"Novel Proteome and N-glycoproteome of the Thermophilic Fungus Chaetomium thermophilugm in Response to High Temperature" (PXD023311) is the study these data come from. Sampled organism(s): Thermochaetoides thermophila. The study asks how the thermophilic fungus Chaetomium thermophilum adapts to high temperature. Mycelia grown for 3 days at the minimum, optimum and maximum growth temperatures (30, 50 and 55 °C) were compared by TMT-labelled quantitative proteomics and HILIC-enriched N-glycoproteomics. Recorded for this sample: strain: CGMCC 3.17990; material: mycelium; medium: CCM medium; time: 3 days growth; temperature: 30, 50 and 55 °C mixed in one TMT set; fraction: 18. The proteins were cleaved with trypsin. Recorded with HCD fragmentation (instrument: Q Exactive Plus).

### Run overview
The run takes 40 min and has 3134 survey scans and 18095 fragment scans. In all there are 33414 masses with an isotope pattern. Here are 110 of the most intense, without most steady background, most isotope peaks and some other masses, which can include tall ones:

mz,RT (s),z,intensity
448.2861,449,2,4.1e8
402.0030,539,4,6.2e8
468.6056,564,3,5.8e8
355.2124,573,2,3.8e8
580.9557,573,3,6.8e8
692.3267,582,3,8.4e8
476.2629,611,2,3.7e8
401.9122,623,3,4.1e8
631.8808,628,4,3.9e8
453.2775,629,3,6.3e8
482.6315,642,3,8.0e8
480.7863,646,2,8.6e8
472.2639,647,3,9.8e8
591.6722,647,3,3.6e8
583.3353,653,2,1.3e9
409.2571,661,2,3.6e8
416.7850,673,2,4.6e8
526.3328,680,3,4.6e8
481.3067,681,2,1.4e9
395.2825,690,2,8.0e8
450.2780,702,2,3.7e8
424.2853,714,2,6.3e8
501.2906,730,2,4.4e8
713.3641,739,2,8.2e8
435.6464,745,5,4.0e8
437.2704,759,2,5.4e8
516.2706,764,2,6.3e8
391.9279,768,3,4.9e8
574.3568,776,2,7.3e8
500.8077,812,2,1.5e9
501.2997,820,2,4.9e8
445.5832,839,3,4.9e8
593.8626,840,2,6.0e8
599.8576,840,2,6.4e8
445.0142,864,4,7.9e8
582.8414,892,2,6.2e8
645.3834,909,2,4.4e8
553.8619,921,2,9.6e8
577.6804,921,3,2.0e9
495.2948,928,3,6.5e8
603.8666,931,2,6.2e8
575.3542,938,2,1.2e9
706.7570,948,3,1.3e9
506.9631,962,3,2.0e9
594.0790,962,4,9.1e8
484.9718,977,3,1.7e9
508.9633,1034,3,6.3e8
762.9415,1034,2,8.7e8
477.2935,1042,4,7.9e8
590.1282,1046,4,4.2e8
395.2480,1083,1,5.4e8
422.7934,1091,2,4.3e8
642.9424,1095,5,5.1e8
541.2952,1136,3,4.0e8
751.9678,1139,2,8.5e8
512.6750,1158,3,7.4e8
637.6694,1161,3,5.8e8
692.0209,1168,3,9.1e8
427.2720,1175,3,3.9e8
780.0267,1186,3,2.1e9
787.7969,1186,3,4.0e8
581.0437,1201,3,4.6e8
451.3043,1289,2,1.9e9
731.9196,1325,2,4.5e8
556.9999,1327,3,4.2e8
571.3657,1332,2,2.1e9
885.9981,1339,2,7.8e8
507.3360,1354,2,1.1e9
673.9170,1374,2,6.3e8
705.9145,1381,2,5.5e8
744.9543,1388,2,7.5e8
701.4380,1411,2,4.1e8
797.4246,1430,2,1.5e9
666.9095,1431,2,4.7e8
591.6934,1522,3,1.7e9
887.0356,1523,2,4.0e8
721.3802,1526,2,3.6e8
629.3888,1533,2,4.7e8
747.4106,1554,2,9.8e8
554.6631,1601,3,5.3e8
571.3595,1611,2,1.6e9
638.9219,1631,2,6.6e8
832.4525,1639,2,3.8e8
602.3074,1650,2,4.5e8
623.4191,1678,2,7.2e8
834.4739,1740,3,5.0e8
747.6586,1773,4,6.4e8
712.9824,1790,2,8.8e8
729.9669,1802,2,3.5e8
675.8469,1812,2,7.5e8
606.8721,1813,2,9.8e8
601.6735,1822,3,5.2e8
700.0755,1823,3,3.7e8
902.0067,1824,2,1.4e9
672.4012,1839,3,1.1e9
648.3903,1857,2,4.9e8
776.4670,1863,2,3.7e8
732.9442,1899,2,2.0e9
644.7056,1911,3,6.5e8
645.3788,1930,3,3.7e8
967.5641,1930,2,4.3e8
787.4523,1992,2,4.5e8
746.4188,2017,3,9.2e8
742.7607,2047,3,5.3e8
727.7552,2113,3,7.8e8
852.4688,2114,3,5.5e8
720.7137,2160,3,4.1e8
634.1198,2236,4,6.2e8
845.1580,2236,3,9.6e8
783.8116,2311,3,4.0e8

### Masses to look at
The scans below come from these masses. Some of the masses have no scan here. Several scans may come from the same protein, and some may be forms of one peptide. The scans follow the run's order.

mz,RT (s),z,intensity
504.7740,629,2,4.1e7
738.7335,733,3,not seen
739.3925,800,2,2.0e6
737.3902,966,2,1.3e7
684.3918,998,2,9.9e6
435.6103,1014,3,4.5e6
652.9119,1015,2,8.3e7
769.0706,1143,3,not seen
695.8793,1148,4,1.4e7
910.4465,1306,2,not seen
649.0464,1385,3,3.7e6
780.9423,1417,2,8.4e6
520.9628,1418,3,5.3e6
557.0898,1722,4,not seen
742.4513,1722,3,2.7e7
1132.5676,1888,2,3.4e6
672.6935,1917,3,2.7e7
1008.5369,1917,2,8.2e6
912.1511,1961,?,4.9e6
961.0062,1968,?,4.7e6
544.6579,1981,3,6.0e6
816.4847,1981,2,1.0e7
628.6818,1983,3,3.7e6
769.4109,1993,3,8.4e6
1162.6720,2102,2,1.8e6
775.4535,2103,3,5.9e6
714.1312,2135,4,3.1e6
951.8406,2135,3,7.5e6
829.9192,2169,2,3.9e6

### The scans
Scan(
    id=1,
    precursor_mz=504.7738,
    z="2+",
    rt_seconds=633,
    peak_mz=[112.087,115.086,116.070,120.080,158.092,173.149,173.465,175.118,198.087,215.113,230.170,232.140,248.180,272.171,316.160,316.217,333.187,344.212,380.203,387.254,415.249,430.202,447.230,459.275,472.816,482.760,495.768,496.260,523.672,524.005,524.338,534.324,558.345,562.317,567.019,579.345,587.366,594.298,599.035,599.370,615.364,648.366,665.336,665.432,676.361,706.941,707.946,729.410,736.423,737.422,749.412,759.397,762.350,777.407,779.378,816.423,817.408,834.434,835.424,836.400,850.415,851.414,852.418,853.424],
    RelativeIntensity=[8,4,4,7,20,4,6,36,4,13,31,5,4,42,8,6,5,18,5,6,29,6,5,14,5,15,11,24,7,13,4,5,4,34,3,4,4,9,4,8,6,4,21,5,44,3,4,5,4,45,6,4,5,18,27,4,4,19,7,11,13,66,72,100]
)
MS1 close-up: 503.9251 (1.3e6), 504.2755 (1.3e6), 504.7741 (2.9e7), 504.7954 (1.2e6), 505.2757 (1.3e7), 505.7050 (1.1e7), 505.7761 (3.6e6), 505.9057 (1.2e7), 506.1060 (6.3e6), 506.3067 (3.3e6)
ID: [+229.1629]-NAFNTGR
Reliability: 99%
Protein: Coatomer subunit delta (CTHT_0026330, G0S6I4, Chaetomium thermophilum)
Identified fragments:
immonium R-NH3: 112.09
immonium F: 120.08
y1-NH3: 158.09
y1: 175.12
y2-NH3: 215.11
whole tag: 230.17
y2: 232.14
y3-NH3: 316.16
a1: 316.22
y3: 333.19
b1: 344.21
a2: 387.25
b2: 415.25
y4-NH3: 430.20
y4: 447.23
precursor-H2O(2+): 495.77
precursor-NH3(2+): 496.26
a3: 534.32
b3: 562.32
y5: 594.30
a4: 648.37
y6: 665.34
b4: 676.36
a5: 749.41
b5-H2O: 759.40
b5: 777.41
b6-H2O: 816.42
b6-NH3: 817.41
b6: 834.43

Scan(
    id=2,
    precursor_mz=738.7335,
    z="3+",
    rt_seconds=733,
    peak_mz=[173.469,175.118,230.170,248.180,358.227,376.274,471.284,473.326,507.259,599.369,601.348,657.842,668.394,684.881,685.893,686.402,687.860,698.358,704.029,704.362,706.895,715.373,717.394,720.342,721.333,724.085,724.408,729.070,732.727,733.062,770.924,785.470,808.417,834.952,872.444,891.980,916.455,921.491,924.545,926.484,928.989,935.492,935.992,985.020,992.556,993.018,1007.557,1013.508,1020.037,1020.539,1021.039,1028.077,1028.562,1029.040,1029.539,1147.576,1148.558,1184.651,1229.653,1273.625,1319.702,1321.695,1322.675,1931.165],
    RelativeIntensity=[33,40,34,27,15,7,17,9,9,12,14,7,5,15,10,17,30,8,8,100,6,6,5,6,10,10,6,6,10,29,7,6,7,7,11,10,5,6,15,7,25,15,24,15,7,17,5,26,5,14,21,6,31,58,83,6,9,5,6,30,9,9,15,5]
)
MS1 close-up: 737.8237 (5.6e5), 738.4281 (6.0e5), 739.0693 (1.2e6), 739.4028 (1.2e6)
ID: [+229.1629]-QIQSVRPYPNQQNSVAR
Reliability: 99%
Protein: Methyltransferase type 11 domain-containing protein (CTHT_0008400, G0S016, Chaetomium thermophilum)
Identified fragments:
y1: 175.12
whole tag: 230.17
b1: 358.23
y9(2+): 507.26
b3: 599.37
b8(2+): 601.35
b4-H2O: 668.39
b4: 686.40
b10(2+): 706.90
y12(2+): 715.37
precursor-H2O(3+): 732.73
precursor-NH3(3+): 733.06
b11(2+): 770.92
b5: 785.47
y14(2+): 808.42
b12(2+): 834.95
y15(2+): 872.44
b13(2+): 891.98
y8: 916.46
b6-NH3: 924.55
b14-H2O(2+): 926.48
y16(2+): 928.99
b14(2+): 935.49
b14(2+) M+1: 935.99
b15(2+): 985.02
y9: 1013.51
b16(2+): 1020.54
b16(2+) M+1: 1021.04
b8-NH3: 1184.65
y11: 1273.63

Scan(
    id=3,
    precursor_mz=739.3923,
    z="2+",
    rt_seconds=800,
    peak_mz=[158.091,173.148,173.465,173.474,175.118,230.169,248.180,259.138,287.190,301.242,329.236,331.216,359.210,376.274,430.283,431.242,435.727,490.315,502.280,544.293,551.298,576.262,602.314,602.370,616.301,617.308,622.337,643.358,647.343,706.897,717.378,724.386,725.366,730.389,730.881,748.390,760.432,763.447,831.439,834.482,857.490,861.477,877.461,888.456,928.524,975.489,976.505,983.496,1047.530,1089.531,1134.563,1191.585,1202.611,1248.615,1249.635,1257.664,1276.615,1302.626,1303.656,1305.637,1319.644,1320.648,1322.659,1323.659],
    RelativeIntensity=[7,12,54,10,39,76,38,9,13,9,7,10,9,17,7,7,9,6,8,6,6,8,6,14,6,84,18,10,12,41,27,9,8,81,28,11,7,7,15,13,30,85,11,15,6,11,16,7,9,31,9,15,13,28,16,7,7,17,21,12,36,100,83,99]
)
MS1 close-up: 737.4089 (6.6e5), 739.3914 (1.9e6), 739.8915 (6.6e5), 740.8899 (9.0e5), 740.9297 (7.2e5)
ID: [+229.1629]-GGSADLTGSNLTR
Reliability: 99%
Protein: Transketolase (CTHT_0066780, G0SGL7, Chaetomium thermophilum)
Identified fragments:
y1-NH3: 158.09
y1: 175.12
whole tag: 230.17
y2-NH3: 259.14
b1: 287.19
b3: 431.24
b4: 502.28
b5: 617.31
y6: 647.34
b6: 730.39
precursor-NH3(2+): 730.88
y7: 748.39
b7: 831.44
y8: 861.48
b8: 888.46
b9: 975.49
y9: 976.51
y10: 1047.53
b10: 1089.53
y11: 1134.56
y12: 1191.59
b11: 1202.61
b12: 1303.66

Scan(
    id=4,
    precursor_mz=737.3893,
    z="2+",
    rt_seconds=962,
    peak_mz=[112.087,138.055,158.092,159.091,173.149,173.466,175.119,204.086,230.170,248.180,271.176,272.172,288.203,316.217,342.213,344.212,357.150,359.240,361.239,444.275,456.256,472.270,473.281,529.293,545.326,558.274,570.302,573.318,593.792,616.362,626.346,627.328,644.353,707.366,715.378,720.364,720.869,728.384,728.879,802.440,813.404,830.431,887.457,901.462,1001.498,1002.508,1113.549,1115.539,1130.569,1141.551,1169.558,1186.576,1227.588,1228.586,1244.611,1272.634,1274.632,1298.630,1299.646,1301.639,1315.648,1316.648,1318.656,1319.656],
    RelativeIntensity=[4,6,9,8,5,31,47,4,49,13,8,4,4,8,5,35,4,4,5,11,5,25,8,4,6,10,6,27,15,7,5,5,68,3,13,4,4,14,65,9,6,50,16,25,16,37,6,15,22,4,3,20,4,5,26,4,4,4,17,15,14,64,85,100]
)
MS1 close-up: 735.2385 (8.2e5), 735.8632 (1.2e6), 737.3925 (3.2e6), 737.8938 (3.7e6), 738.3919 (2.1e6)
ID: [+229.1629]-NQTAWGNNALR
Reliability: 99%
Protein: sphingolipid C(9)-methyltransferase (CTHT_0071450, G0SFN1, Chaetomium thermophilum)
Identified fragments:
immonium R-NH3: 112.09
y1-NH3: 158.09
immonium W: 159.09
y1: 175.12
whole tag: 230.17
y2-NH3: 271.18
y2: 288.20
a1: 316.22
y3-NH3: 342.21
b1: 344.21
internal-GNNA: 357.15
y3: 359.24
a2: 444.28
y4-NH3: 456.26
b2: 472.27
y4: 473.28
a3: 545.33
y5-NH3: 570.30
b3: 573.32
a4: 616.36
b4-H2O: 626.35
b4-NH3: 627.33
b4: 644.35
precursor-H2O(2+): 728.38
precursor-NH3(2+): 728.88
a5: 802.44
b5-NH3: 813.40
b5: 830.43
b6: 887.46
y8: 901.46
b7: 1001.50
y9: 1002.51
y10-NH3: 1113.55
b8: 1115.54
y10: 1130.57
b9-NH3: 1169.56
b9: 1186.58

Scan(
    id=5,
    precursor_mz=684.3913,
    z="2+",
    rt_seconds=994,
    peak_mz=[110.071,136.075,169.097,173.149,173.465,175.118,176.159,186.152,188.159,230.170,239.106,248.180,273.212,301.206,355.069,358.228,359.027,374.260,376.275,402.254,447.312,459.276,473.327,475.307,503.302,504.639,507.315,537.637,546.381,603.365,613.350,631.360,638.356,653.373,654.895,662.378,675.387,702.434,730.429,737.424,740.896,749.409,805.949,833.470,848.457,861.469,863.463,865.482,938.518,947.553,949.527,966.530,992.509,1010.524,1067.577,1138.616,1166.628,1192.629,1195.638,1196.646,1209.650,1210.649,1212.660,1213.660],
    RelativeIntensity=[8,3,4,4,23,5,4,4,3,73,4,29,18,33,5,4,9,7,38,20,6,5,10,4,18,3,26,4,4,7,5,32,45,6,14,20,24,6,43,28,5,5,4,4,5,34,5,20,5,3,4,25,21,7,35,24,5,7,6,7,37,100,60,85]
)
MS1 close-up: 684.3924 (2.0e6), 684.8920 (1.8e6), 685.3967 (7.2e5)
ID: [+229.1629]-ATTQVMMK[+229.1629]
Reliability: 99%
Protein: BAR domain-containing protein (CTHT_0069000, G0SH76, Chaetomium thermophilum)
Identified fragments:
whole tag: 230.17
a1: 273.21
b1: 301.21
a2: 374.26
y1: 376.28
b2: 402.25
a3: 475.31
b3: 503.30
y2: 507.32
a4: 603.37
b4-H2O: 613.35
b4: 631.36
y3: 638.36
precursor-H2O(2+): 675.39
a5: 702.43
b5: 730.43
y4: 737.42
a6: 833.47
y5-NH3: 848.46
b6: 861.47
y5: 865.48
y6: 966.53
b7: 992.51
y7: 1067.58

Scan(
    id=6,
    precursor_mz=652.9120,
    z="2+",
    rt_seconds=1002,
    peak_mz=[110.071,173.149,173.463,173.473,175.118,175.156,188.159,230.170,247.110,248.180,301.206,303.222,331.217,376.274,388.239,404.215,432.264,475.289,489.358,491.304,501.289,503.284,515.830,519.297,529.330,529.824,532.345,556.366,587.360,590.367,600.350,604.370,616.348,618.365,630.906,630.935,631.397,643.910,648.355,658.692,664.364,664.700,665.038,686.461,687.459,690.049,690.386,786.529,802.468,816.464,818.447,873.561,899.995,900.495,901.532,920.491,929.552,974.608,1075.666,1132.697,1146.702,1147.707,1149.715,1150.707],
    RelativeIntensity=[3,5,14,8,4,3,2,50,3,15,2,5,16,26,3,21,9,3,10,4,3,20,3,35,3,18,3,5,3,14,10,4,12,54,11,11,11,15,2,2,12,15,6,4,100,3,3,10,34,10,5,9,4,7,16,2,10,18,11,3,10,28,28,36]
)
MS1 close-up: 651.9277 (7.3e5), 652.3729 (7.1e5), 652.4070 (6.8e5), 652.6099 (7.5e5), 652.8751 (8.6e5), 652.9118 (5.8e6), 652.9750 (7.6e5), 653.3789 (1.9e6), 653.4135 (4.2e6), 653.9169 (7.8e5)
ID: [+229.1629]-TTSVPTIK[+229.1629]
Reliability: 99%
Protein: sphingolipid C(9)-methyltransferase (CTHT_0071450, G0SFN1, Chaetomium thermophilum)
Identified fragments:
whole tag: 230.17
a1: 303.22
b1: 331.22
y1: 376.27
b2: 432.26
y2: 489.36
a3: 491.30
b3-H2O: 501.29
b3: 519.30
a4: 590.37
b4-H2O: 600.35
b4: 618.37
precursor-H2O(2+): 643.91
y4: 687.46
y5: 786.53
b6: 816.46
y6: 873.56
b7: 929.55
y7: 974.61

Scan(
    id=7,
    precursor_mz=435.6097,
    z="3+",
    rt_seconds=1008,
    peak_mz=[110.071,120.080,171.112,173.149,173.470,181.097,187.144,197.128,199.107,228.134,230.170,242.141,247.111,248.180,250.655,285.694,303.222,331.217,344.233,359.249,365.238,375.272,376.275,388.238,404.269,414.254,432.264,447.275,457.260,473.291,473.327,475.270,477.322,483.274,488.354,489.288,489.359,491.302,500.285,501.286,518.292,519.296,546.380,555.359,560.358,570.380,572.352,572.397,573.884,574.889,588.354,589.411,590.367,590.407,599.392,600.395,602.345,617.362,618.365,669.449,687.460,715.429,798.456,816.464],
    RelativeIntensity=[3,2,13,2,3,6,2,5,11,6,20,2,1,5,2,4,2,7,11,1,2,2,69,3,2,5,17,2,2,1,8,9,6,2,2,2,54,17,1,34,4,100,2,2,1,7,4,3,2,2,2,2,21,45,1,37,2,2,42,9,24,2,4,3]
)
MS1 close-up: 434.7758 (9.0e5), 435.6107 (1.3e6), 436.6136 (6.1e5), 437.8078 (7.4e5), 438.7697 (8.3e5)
Same neutral mass as scan 6, in a different charge state and at about the same time. Shared peaks include that scan's b1, b2, b3, b4, b6, y1, y2 and y4.
ID: [+229.1629]-TTSVPTIK[+229.1629]
Reliability: 99%
Protein: sphingolipid C(9)-methyltransferase (CTHT_0071450, G0SFN1, Chaetomium thermophilum)
Identified fragments:
internal-PT-CO: 171.11
internal-PT-H2O: 181.10
internal-VP: 197.13
internal-PT: 199.11
whole tag: 230.17
a1: 303.22
b1: 331.22
y4(2+): 344.23
y1-NH3: 359.25
y1: 376.28
a2: 404.27
b2-H2O: 414.25
b2: 432.26
y2: 489.36
a3: 491.30
b3-H2O: 501.29
b3: 519.30
y3-H2O: 572.40
a4: 590.37
y3: 590.41
b4: 618.37
y4-H2O: 669.45
y4: 687.46
b6-H2O: 798.46
b6: 816.46

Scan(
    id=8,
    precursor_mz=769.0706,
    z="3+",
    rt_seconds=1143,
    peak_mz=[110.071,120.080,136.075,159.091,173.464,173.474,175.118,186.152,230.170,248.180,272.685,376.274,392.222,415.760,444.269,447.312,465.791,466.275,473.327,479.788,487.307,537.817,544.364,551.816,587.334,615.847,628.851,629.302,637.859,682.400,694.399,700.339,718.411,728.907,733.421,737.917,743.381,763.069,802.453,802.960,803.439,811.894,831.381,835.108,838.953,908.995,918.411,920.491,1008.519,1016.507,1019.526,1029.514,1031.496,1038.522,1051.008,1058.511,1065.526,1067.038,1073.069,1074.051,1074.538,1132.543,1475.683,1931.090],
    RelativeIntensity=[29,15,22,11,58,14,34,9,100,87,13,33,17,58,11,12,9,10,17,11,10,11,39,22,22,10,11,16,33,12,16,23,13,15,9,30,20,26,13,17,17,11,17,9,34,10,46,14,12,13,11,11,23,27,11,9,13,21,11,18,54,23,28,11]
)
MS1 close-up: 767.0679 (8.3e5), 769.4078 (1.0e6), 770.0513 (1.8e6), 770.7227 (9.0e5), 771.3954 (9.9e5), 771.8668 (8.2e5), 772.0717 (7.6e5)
ID: [+229.1629]-AK[+229.1629]D[+57.0215]GAGSATLSMAYAGYR
Reliability: 75%
Protein: Malate dehydrogenase (CTHT_0070260, G0SHJ7, Chaetomium thermophilum), if the peptide is right
Identified fragments:
immonium Y: 136.08
y1: 175.12
whole tag: 230.17
b3(2+): 415.76
b4(2+): 444.27
b5(2+): 479.79
b7(2+): 551.82
b8(2+): 587.33
b9-H2O(2+): 628.85
y5: 629.30
b9(2+): 637.86
b10(2+): 694.40
y6: 700.34
b11-H2O(2+): 728.91
b11(2+): 737.92
precursor-H2O(3+): 763.07
b12(2+): 803.44
y7: 831.38
b13(2+): 838.95
y8: 918.41
b14(2+): 920.49
y9: 1031.50
y10: 1132.54
y15: 1475.68

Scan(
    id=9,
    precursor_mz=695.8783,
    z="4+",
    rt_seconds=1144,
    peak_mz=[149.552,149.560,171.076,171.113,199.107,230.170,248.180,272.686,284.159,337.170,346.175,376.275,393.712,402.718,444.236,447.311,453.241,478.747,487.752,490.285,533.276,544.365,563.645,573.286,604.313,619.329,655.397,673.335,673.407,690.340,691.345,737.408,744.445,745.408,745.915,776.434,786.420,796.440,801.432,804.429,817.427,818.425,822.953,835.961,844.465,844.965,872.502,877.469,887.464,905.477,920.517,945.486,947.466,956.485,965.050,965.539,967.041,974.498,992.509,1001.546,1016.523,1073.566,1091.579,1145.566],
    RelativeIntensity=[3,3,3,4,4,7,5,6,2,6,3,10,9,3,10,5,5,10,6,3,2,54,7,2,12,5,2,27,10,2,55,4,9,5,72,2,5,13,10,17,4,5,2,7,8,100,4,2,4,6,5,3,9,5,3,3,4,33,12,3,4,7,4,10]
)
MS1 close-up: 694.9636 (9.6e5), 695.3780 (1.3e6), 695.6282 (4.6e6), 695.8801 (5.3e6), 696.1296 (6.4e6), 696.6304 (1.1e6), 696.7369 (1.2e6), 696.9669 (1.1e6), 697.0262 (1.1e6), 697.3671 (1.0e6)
ID: no reliable match

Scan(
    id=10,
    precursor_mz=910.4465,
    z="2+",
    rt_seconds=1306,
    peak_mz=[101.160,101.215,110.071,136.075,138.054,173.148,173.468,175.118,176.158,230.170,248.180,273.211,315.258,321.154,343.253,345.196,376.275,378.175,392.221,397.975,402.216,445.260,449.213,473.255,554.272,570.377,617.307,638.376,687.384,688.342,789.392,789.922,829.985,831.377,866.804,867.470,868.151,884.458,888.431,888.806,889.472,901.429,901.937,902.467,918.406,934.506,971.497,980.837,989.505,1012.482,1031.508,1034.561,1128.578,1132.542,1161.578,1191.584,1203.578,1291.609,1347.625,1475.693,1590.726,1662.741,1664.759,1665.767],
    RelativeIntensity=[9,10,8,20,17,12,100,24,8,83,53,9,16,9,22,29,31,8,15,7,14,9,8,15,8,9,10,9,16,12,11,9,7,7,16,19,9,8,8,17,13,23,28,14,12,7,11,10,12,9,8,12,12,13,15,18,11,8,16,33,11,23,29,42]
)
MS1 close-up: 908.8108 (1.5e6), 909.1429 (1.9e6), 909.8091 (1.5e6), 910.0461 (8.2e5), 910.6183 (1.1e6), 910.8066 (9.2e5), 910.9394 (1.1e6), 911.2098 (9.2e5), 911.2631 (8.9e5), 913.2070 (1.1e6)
ID: [+229.1629]-DGAGSATLSMAYAGYR
Reliability: 99%
Protein: Malate dehydrogenase (CTHT_0070260, G0SHJ7, Chaetomium thermophilum)
Identified fragments:
immonium Y: 136.08
y1: 175.12
whole tag: 230.17
y2-NH3: 321.15
b1: 345.20
y3-NH3: 378.18
b2: 402.22
a3: 445.26
y4-NH3: 449.21
b3: 473.26
b5: 617.31
b6: 688.34
b7: 789.39
y7: 831.38
b8-H2O: 884.46
precursor-H2O(2+): 901.43
precursor-NH3(2+): 901.94
b8: 902.47
y8: 918.41
b9-H2O: 971.50
b9: 989.51
y10: 1132.54
b11: 1191.58
y11: 1203.58
y13: 1347.63
y15: 1475.69

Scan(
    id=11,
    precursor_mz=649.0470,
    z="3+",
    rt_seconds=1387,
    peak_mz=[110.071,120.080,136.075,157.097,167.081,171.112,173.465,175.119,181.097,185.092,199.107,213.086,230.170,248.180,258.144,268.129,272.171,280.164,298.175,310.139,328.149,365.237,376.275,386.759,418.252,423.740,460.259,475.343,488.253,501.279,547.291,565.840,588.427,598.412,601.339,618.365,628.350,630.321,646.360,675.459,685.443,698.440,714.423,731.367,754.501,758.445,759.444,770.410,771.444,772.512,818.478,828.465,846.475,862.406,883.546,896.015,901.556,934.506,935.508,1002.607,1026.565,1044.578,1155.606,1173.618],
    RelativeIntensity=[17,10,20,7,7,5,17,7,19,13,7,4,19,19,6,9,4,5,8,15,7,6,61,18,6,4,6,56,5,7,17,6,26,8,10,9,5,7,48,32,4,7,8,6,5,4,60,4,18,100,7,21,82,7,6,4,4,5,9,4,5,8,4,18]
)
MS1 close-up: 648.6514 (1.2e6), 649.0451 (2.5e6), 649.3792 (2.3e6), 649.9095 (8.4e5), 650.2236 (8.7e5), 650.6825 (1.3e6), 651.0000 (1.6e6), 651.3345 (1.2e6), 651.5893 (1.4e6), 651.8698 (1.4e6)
ID: [+229.1629]-TESVLSPTEPSLVK[+229.1629]
Reliability: 99%
Protein: Putative myosin MYO2 protein (CTHT_0028070, G0S7G6, Chaetomium thermophilum)
Identified fragments:
internal-SP-CO: 157.10
internal-SP-H2O: 167.08
internal-PT-CO: 171.11
internal-PT-H2O: 181.10
internal-SP: 185.09
internal-PT: 199.11
whole tag: 230.17
internal-LSP-H2O: 280.16
internal-LSP: 298.18
internal-PTE-H2O: 310.14
internal-PTE: 328.15
y1: 376.28
y5(2+): 386.76
b2: 460.26
y2: 475.34
b3: 547.29
y3: 588.43
a4: 618.37
b4-H2O: 628.35
b4: 646.36
y4: 675.46
y5-H2O: 754.50
b5: 759.44
y5: 772.51
a6: 818.48
b6-H2O: 828.47
b6: 846.48
y6-H2O: 883.55
y6: 901.56
y7: 1002.61
b8-H2O: 1026.57
b8: 1044.58
b9-H2O: 1155.61
b9: 1173.62

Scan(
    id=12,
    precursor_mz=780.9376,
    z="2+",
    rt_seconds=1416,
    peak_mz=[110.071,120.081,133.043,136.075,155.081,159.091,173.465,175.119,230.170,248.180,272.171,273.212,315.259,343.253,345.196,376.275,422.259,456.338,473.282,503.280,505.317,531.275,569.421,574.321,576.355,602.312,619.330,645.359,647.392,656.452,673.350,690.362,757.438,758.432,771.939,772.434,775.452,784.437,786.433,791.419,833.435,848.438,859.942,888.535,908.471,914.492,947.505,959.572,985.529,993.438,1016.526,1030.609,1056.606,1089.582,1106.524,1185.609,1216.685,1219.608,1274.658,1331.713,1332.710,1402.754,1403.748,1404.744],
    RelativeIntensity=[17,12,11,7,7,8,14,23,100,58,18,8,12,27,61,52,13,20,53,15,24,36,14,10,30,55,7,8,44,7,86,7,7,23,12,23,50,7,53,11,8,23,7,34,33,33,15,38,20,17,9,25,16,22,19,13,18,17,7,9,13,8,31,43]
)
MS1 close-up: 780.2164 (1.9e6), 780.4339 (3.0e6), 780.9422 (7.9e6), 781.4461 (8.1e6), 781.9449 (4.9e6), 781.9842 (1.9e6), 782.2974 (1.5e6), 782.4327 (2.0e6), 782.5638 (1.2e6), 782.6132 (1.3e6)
ID: [+229.1629]-DWAAIQAAEK[+229.1629]
Reliability: 99%
Protein: GOLD domain-containing protein (CTHT_0051870, G0SDI1, Chaetomium thermophilum)
Identified fragments:
immonium W: 159.09
whole tag: 230.17
b1: 345.20
y1: 376.28
a2: 503.28
y2: 505.32
b2: 531.28
a3: 574.32
y3: 576.36
b3: 602.31
a4: 645.36
y4: 647.39
b4: 673.35
y5-H2O: 757.44
precursor-H2O(2+): 771.94
precursor-NH3(2+): 772.43
y5: 775.45
b5: 786.43
y6: 888.54
b6: 914.49
y7: 959.57
b7: 985.53
y8: 1030.61
b9: 1185.61
y9: 1216.69

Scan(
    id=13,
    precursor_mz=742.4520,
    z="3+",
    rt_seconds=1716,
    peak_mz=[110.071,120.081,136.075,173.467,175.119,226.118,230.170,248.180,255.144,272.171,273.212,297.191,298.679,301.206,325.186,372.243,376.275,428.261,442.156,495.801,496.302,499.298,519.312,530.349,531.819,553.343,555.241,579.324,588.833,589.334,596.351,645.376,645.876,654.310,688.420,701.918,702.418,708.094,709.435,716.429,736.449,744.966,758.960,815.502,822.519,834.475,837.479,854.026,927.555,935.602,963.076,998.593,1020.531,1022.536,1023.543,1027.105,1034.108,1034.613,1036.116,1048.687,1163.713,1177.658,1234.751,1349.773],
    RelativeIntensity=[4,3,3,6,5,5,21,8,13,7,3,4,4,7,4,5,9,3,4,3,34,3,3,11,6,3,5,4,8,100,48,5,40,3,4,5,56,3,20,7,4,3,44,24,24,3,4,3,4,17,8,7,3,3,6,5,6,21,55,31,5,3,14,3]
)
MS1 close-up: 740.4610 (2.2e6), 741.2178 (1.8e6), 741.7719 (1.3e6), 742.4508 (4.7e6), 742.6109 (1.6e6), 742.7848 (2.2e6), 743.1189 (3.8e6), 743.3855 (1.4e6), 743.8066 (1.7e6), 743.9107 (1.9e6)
ID: [+229.1629]-AAFK[+229.1629]DADIIIIPAGVPR
Reliability: 99%
Protein: Malate dehydrogenase (CTHT_0070260, G0SHJ7, Chaetomium thermophilum)
Identified fragments:
immonium F: 120.08
y1: 175.12
internal-PAG: 226.12
whole tag: 230.17
y2-NH3: 255.14
y2: 272.17
a1: 273.21
y6(2+): 298.68
b1: 301.21
internal-PAGV: 325.19
b2: 372.24
y4: 428.26
b5(2+): 496.30
y5: 499.30
b3: 519.31
b6(2+): 531.82
y6-NH3: 579.32
b7(2+): 589.33
y6: 596.35
b8(2+): 645.88
b9(2+): 702.42
y7: 709.44
precursor-H2O(3+): 736.45
b10(2+): 758.96
b11(2+): 815.50
y8: 822.52
y14(2+): 854.03
y15(2+): 927.56
y9: 935.60
y16(2+): 963.08
y10: 1048.69
y11: 1163.71
b7: 1177.66
y12: 1234.75
y13: 1349.77

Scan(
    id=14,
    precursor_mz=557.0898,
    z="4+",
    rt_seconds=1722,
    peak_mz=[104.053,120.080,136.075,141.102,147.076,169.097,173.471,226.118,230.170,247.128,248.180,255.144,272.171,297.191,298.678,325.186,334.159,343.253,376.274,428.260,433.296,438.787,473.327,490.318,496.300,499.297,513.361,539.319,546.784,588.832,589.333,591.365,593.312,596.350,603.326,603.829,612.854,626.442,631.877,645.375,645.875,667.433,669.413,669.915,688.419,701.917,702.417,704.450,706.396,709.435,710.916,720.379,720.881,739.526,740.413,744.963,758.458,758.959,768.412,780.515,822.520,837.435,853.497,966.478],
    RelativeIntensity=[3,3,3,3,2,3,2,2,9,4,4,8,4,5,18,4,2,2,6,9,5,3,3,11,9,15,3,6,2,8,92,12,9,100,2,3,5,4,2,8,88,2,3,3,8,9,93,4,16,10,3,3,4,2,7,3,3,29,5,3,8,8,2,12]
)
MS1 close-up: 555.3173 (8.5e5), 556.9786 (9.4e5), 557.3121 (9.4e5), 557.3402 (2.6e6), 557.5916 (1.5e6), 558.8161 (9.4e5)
Same neutral mass as scan 13, in a different charge state and at about the same time. The peaks in common include scan 13's b10(2+), y2, y4, y5, y6, y6(2+), y7 and y8.
ID: [+229.1629]-AAFK[+229.1629]DADIIIIPAGVPR
Reliability: 99%
Protein: Malate dehydrogenase (CTHT_0070260, G0SHJ7, Chaetomium thermophilum)
Identified fragments:
immonium F: 120.08
internal-PA-CO: 141.10
internal-PA: 169.10
internal-PAG: 226.12
whole tag: 230.17
y2-NH3: 255.14
y2: 272.17
y6(2+): 298.68
internal-PAGV: 325.19
y4: 428.26
b4(2+): 438.79
b5(2+): 496.30
y5: 499.30
b7(2+): 589.33
y6: 596.35
b8(2+): 645.88
b9(2+): 702.42
y7: 709.44
b10(2+): 758.96
y8: 822.52

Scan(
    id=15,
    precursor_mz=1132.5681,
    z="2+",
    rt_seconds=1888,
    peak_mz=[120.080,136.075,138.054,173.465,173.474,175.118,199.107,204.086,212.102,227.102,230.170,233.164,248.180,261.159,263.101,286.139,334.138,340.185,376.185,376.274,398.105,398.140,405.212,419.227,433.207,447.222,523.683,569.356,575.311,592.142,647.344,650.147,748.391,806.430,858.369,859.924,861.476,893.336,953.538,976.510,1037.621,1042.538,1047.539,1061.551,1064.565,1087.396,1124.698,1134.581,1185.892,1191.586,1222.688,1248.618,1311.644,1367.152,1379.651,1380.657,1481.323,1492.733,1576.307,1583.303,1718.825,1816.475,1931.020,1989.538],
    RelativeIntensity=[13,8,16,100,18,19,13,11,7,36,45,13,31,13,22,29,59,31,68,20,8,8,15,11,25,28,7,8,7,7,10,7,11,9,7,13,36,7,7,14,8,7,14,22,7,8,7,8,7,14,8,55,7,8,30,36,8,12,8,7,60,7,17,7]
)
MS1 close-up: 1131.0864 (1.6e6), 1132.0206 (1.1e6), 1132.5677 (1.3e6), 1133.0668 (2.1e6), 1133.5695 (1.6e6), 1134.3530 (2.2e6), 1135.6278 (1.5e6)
Relative to scan 3, the neutral mass is about 786.35 Da heavier. Shared peaks include scan 3's y1, y6, y7, y8, y9, y10, y11 and y12.
ID: IFDAVPELMGGSADLTGSNLTR
Reliability: 99%
Protein: Transketolase (CTHT_0066780, G0SGL7, Chaetomium thermophilum)
Identified fragments:
immonium F: 120.08
y1: 175.12
a2: 233.16
b2: 261.16
internal-DAV: 286.14
internal-FDA: 334.14
internal-PEL: 340.19
b3: 376.19
a4: 419.23
internal-FDAV: 433.21
b4: 447.22
y6: 647.34
y7: 748.39
y17(2+): 859.92
y8: 861.48
y9: 976.51
y10: 1047.54
y11: 1134.58
y12: 1191.59
y13: 1248.62
y14: 1379.65
y14 M+1: 1380.66
y15: 1492.73
y17: 1718.83

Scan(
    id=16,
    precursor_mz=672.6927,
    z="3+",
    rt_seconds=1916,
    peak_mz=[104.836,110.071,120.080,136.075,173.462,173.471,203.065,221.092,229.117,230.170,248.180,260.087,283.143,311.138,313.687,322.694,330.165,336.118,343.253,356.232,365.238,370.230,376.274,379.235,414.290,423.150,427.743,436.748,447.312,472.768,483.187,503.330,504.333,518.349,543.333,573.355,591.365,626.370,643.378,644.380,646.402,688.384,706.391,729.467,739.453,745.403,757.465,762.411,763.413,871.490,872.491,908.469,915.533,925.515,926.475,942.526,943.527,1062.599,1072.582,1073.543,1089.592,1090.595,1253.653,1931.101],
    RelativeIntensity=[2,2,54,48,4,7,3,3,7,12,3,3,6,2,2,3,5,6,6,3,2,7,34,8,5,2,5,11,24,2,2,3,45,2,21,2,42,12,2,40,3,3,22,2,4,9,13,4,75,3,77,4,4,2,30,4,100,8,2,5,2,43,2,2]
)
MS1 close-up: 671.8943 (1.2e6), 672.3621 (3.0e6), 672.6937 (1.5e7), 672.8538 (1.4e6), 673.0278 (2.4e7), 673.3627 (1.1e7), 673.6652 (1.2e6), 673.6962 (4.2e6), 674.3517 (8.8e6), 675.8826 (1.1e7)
ID: [+229.1629]-IAETIDAFYGDSGAK[+229.1629]
Reliability: 99%
Protein: BAR domain-containing protein (CTHT_0069000, G0SH76, Chaetomium thermophilum)
Identified fragments:
immonium F: 120.08
immonium Y: 136.08
internal-DS: 203.07
internal-YG: 221.09
internal-ID: 229.12
whole tag: 230.17
internal-GDS: 260.09
internal-FY-CO: 283.14
internal-FY: 311.14
internal-TID: 330.17
internal-YGD: 336.12
b1: 343.25
y1: 376.27
b2: 414.29
internal-YGDS: 423.15
y2: 447.31
internal-FYGD: 483.19
y3: 504.33
b3: 543.33
y4-H2O: 573.36
y4: 591.37
b4-H2O: 626.37
b4: 644.38
y5-H2O: 688.38
y5: 706.39
a5: 729.47
b5-H2O: 739.45
y6-H2O: 745.40
b5: 757.47
y6: 763.41
b6: 872.49
y7-H2O: 908.47
a7: 915.53
b7-H2O: 925.52
y7: 926.48
b7: 943.53
a8: 1062.60
b8-H2O: 1072.58
y8: 1073.54
b8: 1090.60
b9: 1253.65

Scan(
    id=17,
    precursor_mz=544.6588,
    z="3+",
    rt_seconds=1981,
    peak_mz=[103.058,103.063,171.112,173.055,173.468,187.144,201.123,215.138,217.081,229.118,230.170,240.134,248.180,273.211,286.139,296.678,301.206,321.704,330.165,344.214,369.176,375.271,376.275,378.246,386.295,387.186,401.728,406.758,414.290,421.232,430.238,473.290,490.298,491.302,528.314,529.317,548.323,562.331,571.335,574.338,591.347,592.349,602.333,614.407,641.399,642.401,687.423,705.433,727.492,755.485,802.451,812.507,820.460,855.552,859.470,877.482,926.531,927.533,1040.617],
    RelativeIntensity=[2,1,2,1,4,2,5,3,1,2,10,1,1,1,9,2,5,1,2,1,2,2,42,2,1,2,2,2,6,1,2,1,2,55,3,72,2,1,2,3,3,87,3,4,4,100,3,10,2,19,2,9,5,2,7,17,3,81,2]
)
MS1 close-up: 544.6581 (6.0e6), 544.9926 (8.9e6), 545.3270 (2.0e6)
ID: [+229.1629]-AIDILGDLTDK[+229.1629]
Reliability: 99%
Protein: Malate dehydrogenase (CTHT_0070260, G0SHJ7, Chaetomium thermophilum)
Identified fragments:
internal-LG: 171.11
internal-GD: 173.06
internal-LT-CO: 187.14
internal-ID-CO: 201.12
internal-LT: 215.14
internal-TD: 217.08
internal-ID: 229.12
whole tag: 230.17
a1: 273.21
internal-LGD: 286.14
y3(2+): 296.68
b1: 301.21
internal-DLT: 330.17
y4-H2O(2+): 344.21
y1: 376.28
a2: 386.30
internal-GDLT: 387.19
y5-H2O(2+): 401.73
b2: 414.29
y6-H2O(2+): 430.24
y2-H2O: 473.29
y2: 491.30
b3: 529.32
y3-H2O: 574.34
y3: 592.35
a4: 614.41
b4: 642.40
y4-H2O: 687.42
y4: 705.43
a5: 727.49
b5: 755.49
y5-H2O: 802.45
b6: 812.51
y5: 820.46
y6-H2O: 859.47
y6: 877.48
b7: 927.53
b8: 1040.62

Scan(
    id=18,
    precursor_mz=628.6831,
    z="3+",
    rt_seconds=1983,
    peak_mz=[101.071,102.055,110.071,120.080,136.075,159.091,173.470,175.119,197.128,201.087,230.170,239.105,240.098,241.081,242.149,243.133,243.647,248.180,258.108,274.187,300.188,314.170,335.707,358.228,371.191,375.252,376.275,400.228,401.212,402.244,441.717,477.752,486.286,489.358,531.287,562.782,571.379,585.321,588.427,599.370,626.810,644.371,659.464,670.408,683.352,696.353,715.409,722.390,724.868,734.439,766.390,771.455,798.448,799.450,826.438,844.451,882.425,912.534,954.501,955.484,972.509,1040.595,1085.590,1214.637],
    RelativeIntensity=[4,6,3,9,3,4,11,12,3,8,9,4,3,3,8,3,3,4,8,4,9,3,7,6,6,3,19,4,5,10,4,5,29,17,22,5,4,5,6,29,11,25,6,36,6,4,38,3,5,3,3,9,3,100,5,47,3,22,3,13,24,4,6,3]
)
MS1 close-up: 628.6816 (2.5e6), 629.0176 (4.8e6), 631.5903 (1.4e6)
ID: [+229.1629]-QQLAELQEALEQVR
Reliability: 99%
Protein: Putative myosin MYO2 protein (CTHT_0028070, G0S7G6, Chaetomium thermophilum)
Identified fragments:
immonium Q: 101.07
immonium E: 102.06
y1: 175.12
internal-AE: 201.09
whole tag: 230.17
internal-QE-H2O: 240.10
internal-QL: 242.15
internal-EL: 243.13
internal-QE: 258.11
y2: 274.19
internal-LAE: 314.17
b1: 358.23
internal-ELQ: 371.19
y3: 402.24
y8-H2O(2+): 477.75
b2: 486.29
y4: 531.29
a3: 571.38
b3: 599.37
y5: 644.37
b4: 670.41
y6: 715.41
a5: 771.46
b5: 799.45
y7-H2O: 826.44
y7: 844.45
b6: 912.53
y8-H2O: 954.50
y8-NH3: 955.48
y8: 972.51
b7: 1040.60
y9: 1085.59
y10: 1214.64

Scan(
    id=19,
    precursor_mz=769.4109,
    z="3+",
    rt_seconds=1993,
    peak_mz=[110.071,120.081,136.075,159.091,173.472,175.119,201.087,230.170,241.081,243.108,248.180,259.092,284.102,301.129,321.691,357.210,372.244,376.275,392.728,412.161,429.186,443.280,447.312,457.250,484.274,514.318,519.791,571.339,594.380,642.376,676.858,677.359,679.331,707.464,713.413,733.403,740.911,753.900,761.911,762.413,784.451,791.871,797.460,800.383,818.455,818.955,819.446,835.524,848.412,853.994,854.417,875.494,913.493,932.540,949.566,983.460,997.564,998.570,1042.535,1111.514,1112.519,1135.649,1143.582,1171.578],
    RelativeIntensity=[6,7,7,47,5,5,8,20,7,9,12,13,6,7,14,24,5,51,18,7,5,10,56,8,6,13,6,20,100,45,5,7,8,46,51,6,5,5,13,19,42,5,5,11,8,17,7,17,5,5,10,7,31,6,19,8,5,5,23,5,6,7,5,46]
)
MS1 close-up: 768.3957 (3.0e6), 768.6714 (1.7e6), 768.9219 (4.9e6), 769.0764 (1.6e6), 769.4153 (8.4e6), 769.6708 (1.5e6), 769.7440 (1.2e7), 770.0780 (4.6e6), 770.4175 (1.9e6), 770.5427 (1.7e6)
ID: [+229.1629]-AAAAGAAAEEEWNQLFAK[+229.1629]
Reliability: 99%
Protein: Transketolase (CTHT_0066780, G0SGL7, Chaetomium thermophilum)
Identified fragments:
immonium F: 120.08
immonium W: 159.09
internal-AE: 201.09
whole tag: 230.17
internal-EE-H2O: 241.08
internal-NQ: 243.11
internal-EE: 259.09
internal-WN: 301.13
b2: 372.24
y1: 376.28
internal-WNQ: 429.19
b3: 443.28
y2: 447.31
b4: 514.32
b5: 571.34
y3: 594.38
b6: 642.38
y4: 707.46
b7: 713.41
b8: 784.45
y5: 835.52
b9: 913.49
y6-NH3: 932.54
y6: 949.57
b10: 1042.54
y7: 1135.65
a11: 1143.58
b11: 1171.58

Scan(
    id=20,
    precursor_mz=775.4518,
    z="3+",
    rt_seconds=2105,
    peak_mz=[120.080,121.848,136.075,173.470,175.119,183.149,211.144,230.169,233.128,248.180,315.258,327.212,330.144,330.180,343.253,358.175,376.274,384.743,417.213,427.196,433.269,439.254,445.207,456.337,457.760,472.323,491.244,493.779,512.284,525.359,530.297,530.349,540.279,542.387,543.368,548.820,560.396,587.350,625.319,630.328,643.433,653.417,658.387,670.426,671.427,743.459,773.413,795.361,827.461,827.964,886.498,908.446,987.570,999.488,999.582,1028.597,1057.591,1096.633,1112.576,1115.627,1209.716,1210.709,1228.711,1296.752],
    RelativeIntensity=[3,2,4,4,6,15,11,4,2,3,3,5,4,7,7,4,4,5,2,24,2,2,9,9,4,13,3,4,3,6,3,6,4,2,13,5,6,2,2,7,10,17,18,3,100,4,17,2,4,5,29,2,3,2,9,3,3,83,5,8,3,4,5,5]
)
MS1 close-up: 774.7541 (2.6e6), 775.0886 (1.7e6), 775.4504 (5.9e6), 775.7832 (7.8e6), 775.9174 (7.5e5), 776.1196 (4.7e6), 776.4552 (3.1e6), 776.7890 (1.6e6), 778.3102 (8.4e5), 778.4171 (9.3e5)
ID: [+229.1629]-ILSQPPYSLPIIDADLLAR
Reliability: 99%
Protein: Dephospho-CoA kinase-like protein (CTHT_0024520, G0S5E5, Chaetomium thermophilum)
Identified fragments:
immonium Y: 136.08
y1: 175.12
internal-LP-CO: 183.15
internal-LP: 211.14
whole tag: 230.17
a1: 315.26
b1: 343.25
internal-PPY: 358.18
internal-PIID: 439.25
internal-PPYS: 445.21
b2: 456.34
y4: 472.32
b3-H2O: 525.36
b3: 543.37
y10(2+): 548.82
y5: 587.35
internal-PIIDAD: 625.32
a4: 643.43
b4-H2O: 653.42
y6: 658.39
b4: 671.43
y7: 773.41
y15(2+): 827.46
y15(2+) M+1: 827.96
y8: 886.50
y9: 999.58
b7: 1028.60
y10: 1096.63
b8: 1115.63
y11: 1209.72
b9-H2O: 1210.71
b9: 1228.71
y12: 1296.75

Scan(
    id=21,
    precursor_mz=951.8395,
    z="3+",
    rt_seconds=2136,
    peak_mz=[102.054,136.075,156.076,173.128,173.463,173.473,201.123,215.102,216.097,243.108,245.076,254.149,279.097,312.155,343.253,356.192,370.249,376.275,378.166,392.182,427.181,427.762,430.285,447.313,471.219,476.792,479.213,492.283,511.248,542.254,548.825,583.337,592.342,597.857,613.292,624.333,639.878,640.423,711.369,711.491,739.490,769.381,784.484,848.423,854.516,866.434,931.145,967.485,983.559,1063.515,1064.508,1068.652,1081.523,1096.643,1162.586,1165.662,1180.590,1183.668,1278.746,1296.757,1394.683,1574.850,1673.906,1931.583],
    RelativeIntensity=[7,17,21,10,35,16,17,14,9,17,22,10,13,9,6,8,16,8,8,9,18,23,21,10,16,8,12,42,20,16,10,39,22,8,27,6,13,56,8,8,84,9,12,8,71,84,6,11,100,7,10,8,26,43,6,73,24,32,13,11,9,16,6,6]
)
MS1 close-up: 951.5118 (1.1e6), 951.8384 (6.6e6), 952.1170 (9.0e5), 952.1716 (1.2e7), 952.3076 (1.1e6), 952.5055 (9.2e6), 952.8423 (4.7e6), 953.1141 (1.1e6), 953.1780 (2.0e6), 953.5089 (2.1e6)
ID: [+229.1629]-LSPLVDELSLYDVVNTPGVAADLSH
Reliability: 99%
Protein: Malate dehydrogenase (CTHT_0070260, G0SHJ7, Chaetomium thermophilum)
Identified fragments:
immonium E: 102.05
immonium Y: 136.08
y1: 156.08
internal-LS-CO: 173.13
internal-LS: 201.12
internal-VD: 215.10
internal-NT: 216.10
y2: 243.11
internal-DE: 245.08
internal-PGV: 254.15
internal-YD: 279.10
b1: 343.25
y3: 356.19
internal-YDV: 378.17
internal-LYD: 392.18
b2: 430.29
y4: 471.22
internal-SLYD: 479.21
internal-PGVAAD: 511.25
y5: 542.25
y6: 613.29
b4: 640.42
a5: 711.49
b5: 739.49
y8: 769.38
y9-H2O: 848.42
b6: 854.52
y9: 866.43
y10: 967.49
b7: 983.56
y11-H2O: 1063.52
a8: 1068.65
y11: 1081.52
b8: 1096.64
y12-H2O: 1162.59
b9-H2O: 1165.66
y12: 1180.59
b9: 1183.67
b10-H2O: 1278.75
b10: 1296.76
y14: 1394.68
b12: 1574.85
b13: 1673.91

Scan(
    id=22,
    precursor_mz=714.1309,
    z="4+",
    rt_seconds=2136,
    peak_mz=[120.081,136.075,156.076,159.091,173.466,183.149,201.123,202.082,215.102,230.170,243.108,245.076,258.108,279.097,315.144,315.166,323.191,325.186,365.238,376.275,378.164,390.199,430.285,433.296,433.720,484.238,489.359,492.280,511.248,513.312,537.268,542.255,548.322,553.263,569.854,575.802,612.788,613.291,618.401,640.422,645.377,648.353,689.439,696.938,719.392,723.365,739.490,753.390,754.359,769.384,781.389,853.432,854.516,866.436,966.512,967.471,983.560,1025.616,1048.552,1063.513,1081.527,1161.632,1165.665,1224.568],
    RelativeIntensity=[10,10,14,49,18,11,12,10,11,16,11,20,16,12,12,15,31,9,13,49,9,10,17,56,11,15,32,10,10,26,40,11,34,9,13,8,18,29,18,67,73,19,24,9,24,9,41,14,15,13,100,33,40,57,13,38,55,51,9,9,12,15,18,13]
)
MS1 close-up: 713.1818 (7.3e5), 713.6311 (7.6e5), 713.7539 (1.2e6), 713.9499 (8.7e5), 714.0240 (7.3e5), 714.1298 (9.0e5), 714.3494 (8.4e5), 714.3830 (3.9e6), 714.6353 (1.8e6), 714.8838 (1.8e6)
The same neutral mass as scan 21, in a different charge state and at about the same time. Recurring here: scan 21's b7, y1, y2, y5, y6, y8, y9 and y11.
ID: [+229.1629]-LSPLVDELSLYDVVNTPGVAADLSH
Reliability: 99%
Protein: Malate dehydrogenase (CTHT_0070260, G0SHJ7, Chaetomium thermophilum)
Identified fragments:
immonium Y: 136.08
y1: 156.08
whole tag: 230.17
y2: 243.11
internal-AAD: 258.11
internal-VNT: 315.17
internal-PGVA: 325.19
internal-YDV: 378.16
b2: 430.29
y9(2+): 433.72
internal-PGVAAD: 511.25
y5: 542.26
y6: 613.29
b4: 640.42
b5: 739.49
y8: 769.38
b6: 854.52
y9: 866.44
b7: 983.56
y11-H2O: 1063.51
y11: 1081.53
b9-H2O: 1165.67

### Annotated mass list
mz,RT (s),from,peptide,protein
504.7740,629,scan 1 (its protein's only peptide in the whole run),[+229.1629]-NAFNTGR,Coatomer subunit delta (G0S6I4) (rests on one peptide)
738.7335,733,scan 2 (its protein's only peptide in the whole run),[+229.1629]-QIQSVRPYPNQQNSVAR,Methyltransferase type 11 domain-containing protein (G0S016) (rests on one peptide)
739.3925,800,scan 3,[+229.1629]-GGSADLTGSNLTR,Transketolase (G0SGL7)
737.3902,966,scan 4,[+229.1629]-NQTAWGNNALR,sphingolipid C(9)-methyltransferase (G0SFN1)
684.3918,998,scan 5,[+229.1629]-ATTQVMMK[+229.1629],BAR domain-containing protein (G0SH76)
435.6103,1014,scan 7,[+229.1629]-TTSVPTIK[+229.1629],sphingolipid C(9)-methyltransferase (G0SFN1)
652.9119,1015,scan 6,[+229.1629]-TTSVPTIK[+229.1629],sphingolipid C(9)-methyltransferase (G0SFN1)
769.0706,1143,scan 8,[+229.1629]-AK[+229.1629]D[+57.0215]GAGSATLSMAYAGYR (uncertain),"Malate dehydrogenase (G0SHJ7), if the peptide is right"
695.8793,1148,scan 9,no label,-
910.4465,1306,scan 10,[+229.1629]-DGAGSATLSMAYAGYR,Malate dehydrogenase (G0SHJ7)
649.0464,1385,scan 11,[+229.1629]-TESVLSPTEPSLVK[+229.1629],Putative myosin MYO2 protein (G0S7G6)
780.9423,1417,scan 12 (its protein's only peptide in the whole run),[+229.1629]-DWAAIQAAEK[+229.1629],GOLD domain-containing protein (G0SDI1) (rests on one peptide)
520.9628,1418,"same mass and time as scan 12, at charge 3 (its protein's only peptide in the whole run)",[+229.1629]-DWAAIQAAEK[+229.1629],GOLD domain-containing protein (G0SDI1) (rests on one peptide)
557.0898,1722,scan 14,[+229.1629]-AAFK[+229.1629]DADIIIIPAGVPR,Malate dehydrogenase (G0SHJ7)
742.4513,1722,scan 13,[+229.1629]-AAFK[+229.1629]DADIIIIPAGVPR,Malate dehydrogenase (G0SHJ7)
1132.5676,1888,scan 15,IFDAVPELMGGSADLTGSNLTR,Transketolase (G0SGL7)
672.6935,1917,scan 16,[+229.1629]-IAETIDAFYGDSGAK[+229.1629],BAR domain-containing protein (G0SH76)
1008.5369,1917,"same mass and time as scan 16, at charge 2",[+229.1629]-IAETIDAFYGDSGAK[+229.1629],BAR domain-containing protein (G0SH76)
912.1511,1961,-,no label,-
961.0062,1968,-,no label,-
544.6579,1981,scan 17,[+229.1629]-AIDILGDLTDK[+229.1629],Malate dehydrogenase (G0SHJ7)
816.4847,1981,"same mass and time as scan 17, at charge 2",[+229.1629]-AIDILGDLTDK[+229.1629],Malate dehydrogenase (G0SHJ7)
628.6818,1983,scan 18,[+229.1629]-QQLAELQEALEQVR,Putative myosin MYO2 protein (G0S7G6)
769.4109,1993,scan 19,[+229.1629]-AAAAGAAAEEEWNQLFAK[+229.1629],Transketolase (G0SGL7)
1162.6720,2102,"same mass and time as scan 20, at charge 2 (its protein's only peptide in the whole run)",[+229.1629]-ILSQPPYSLPIIDADLLAR,Dephospho-CoA kinase-like protein (G0S5E5) (rests on one peptide)
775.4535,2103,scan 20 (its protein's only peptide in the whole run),[+229.1629]-ILSQPPYSLPIIDADLLAR,Dephospho-CoA kinase-like protein (G0S5E5) (rests on one peptide)
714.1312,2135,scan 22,[+229.1629]-LSPLVDELSLYDVVNTPGVAADLSH,Malate dehydrogenase (G0SHJ7)
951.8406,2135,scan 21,[+229.1629]-LSPLVDELSLYDVVNTPGVAADLSH,Malate dehydrogenase (G0SHJ7)
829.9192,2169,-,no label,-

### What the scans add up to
- Scans 3, 15 and 19: 3 peptides of Transketolase (CTHT_0066780, G0SGL7, Chaetomium thermophilum). These scans cover residues 301-318 and 369-390 of its 686 residues.
- Scans 4, 6 and 7: 2 peptides of sphingolipid C(9)-methyltransferase (CTHT_0071450, G0SFN1, Chaetomium thermophilum). These scans cover residues 37-44 and 294-304 of its 527 residues.
- Scans 5 and 16: 2 peptides of BAR domain-containing protein (CTHT_0069000, G0SH76, Chaetomium thermophilum). These scans cover residues 13-20 and 70-84 of its 261 residues.
- Scans 10, 13, 14, 17, 21 and 22: 4 peptides of Malate dehydrogenase (CTHT_0070260, G0SHJ7, Chaetomium thermophilum). These scans cover residues 23-47, 66-82, 221-236 and 291-301 of its 330 residues. Scan 8 may belong here too.
- Scans 11 and 18: 2 peptides of Putative myosin MYO2 protein (CTHT_0028070, G0S7G6, Chaetomium thermophilum). These scans cover residues 361-374 and 1066-1079 of its 1597 residues.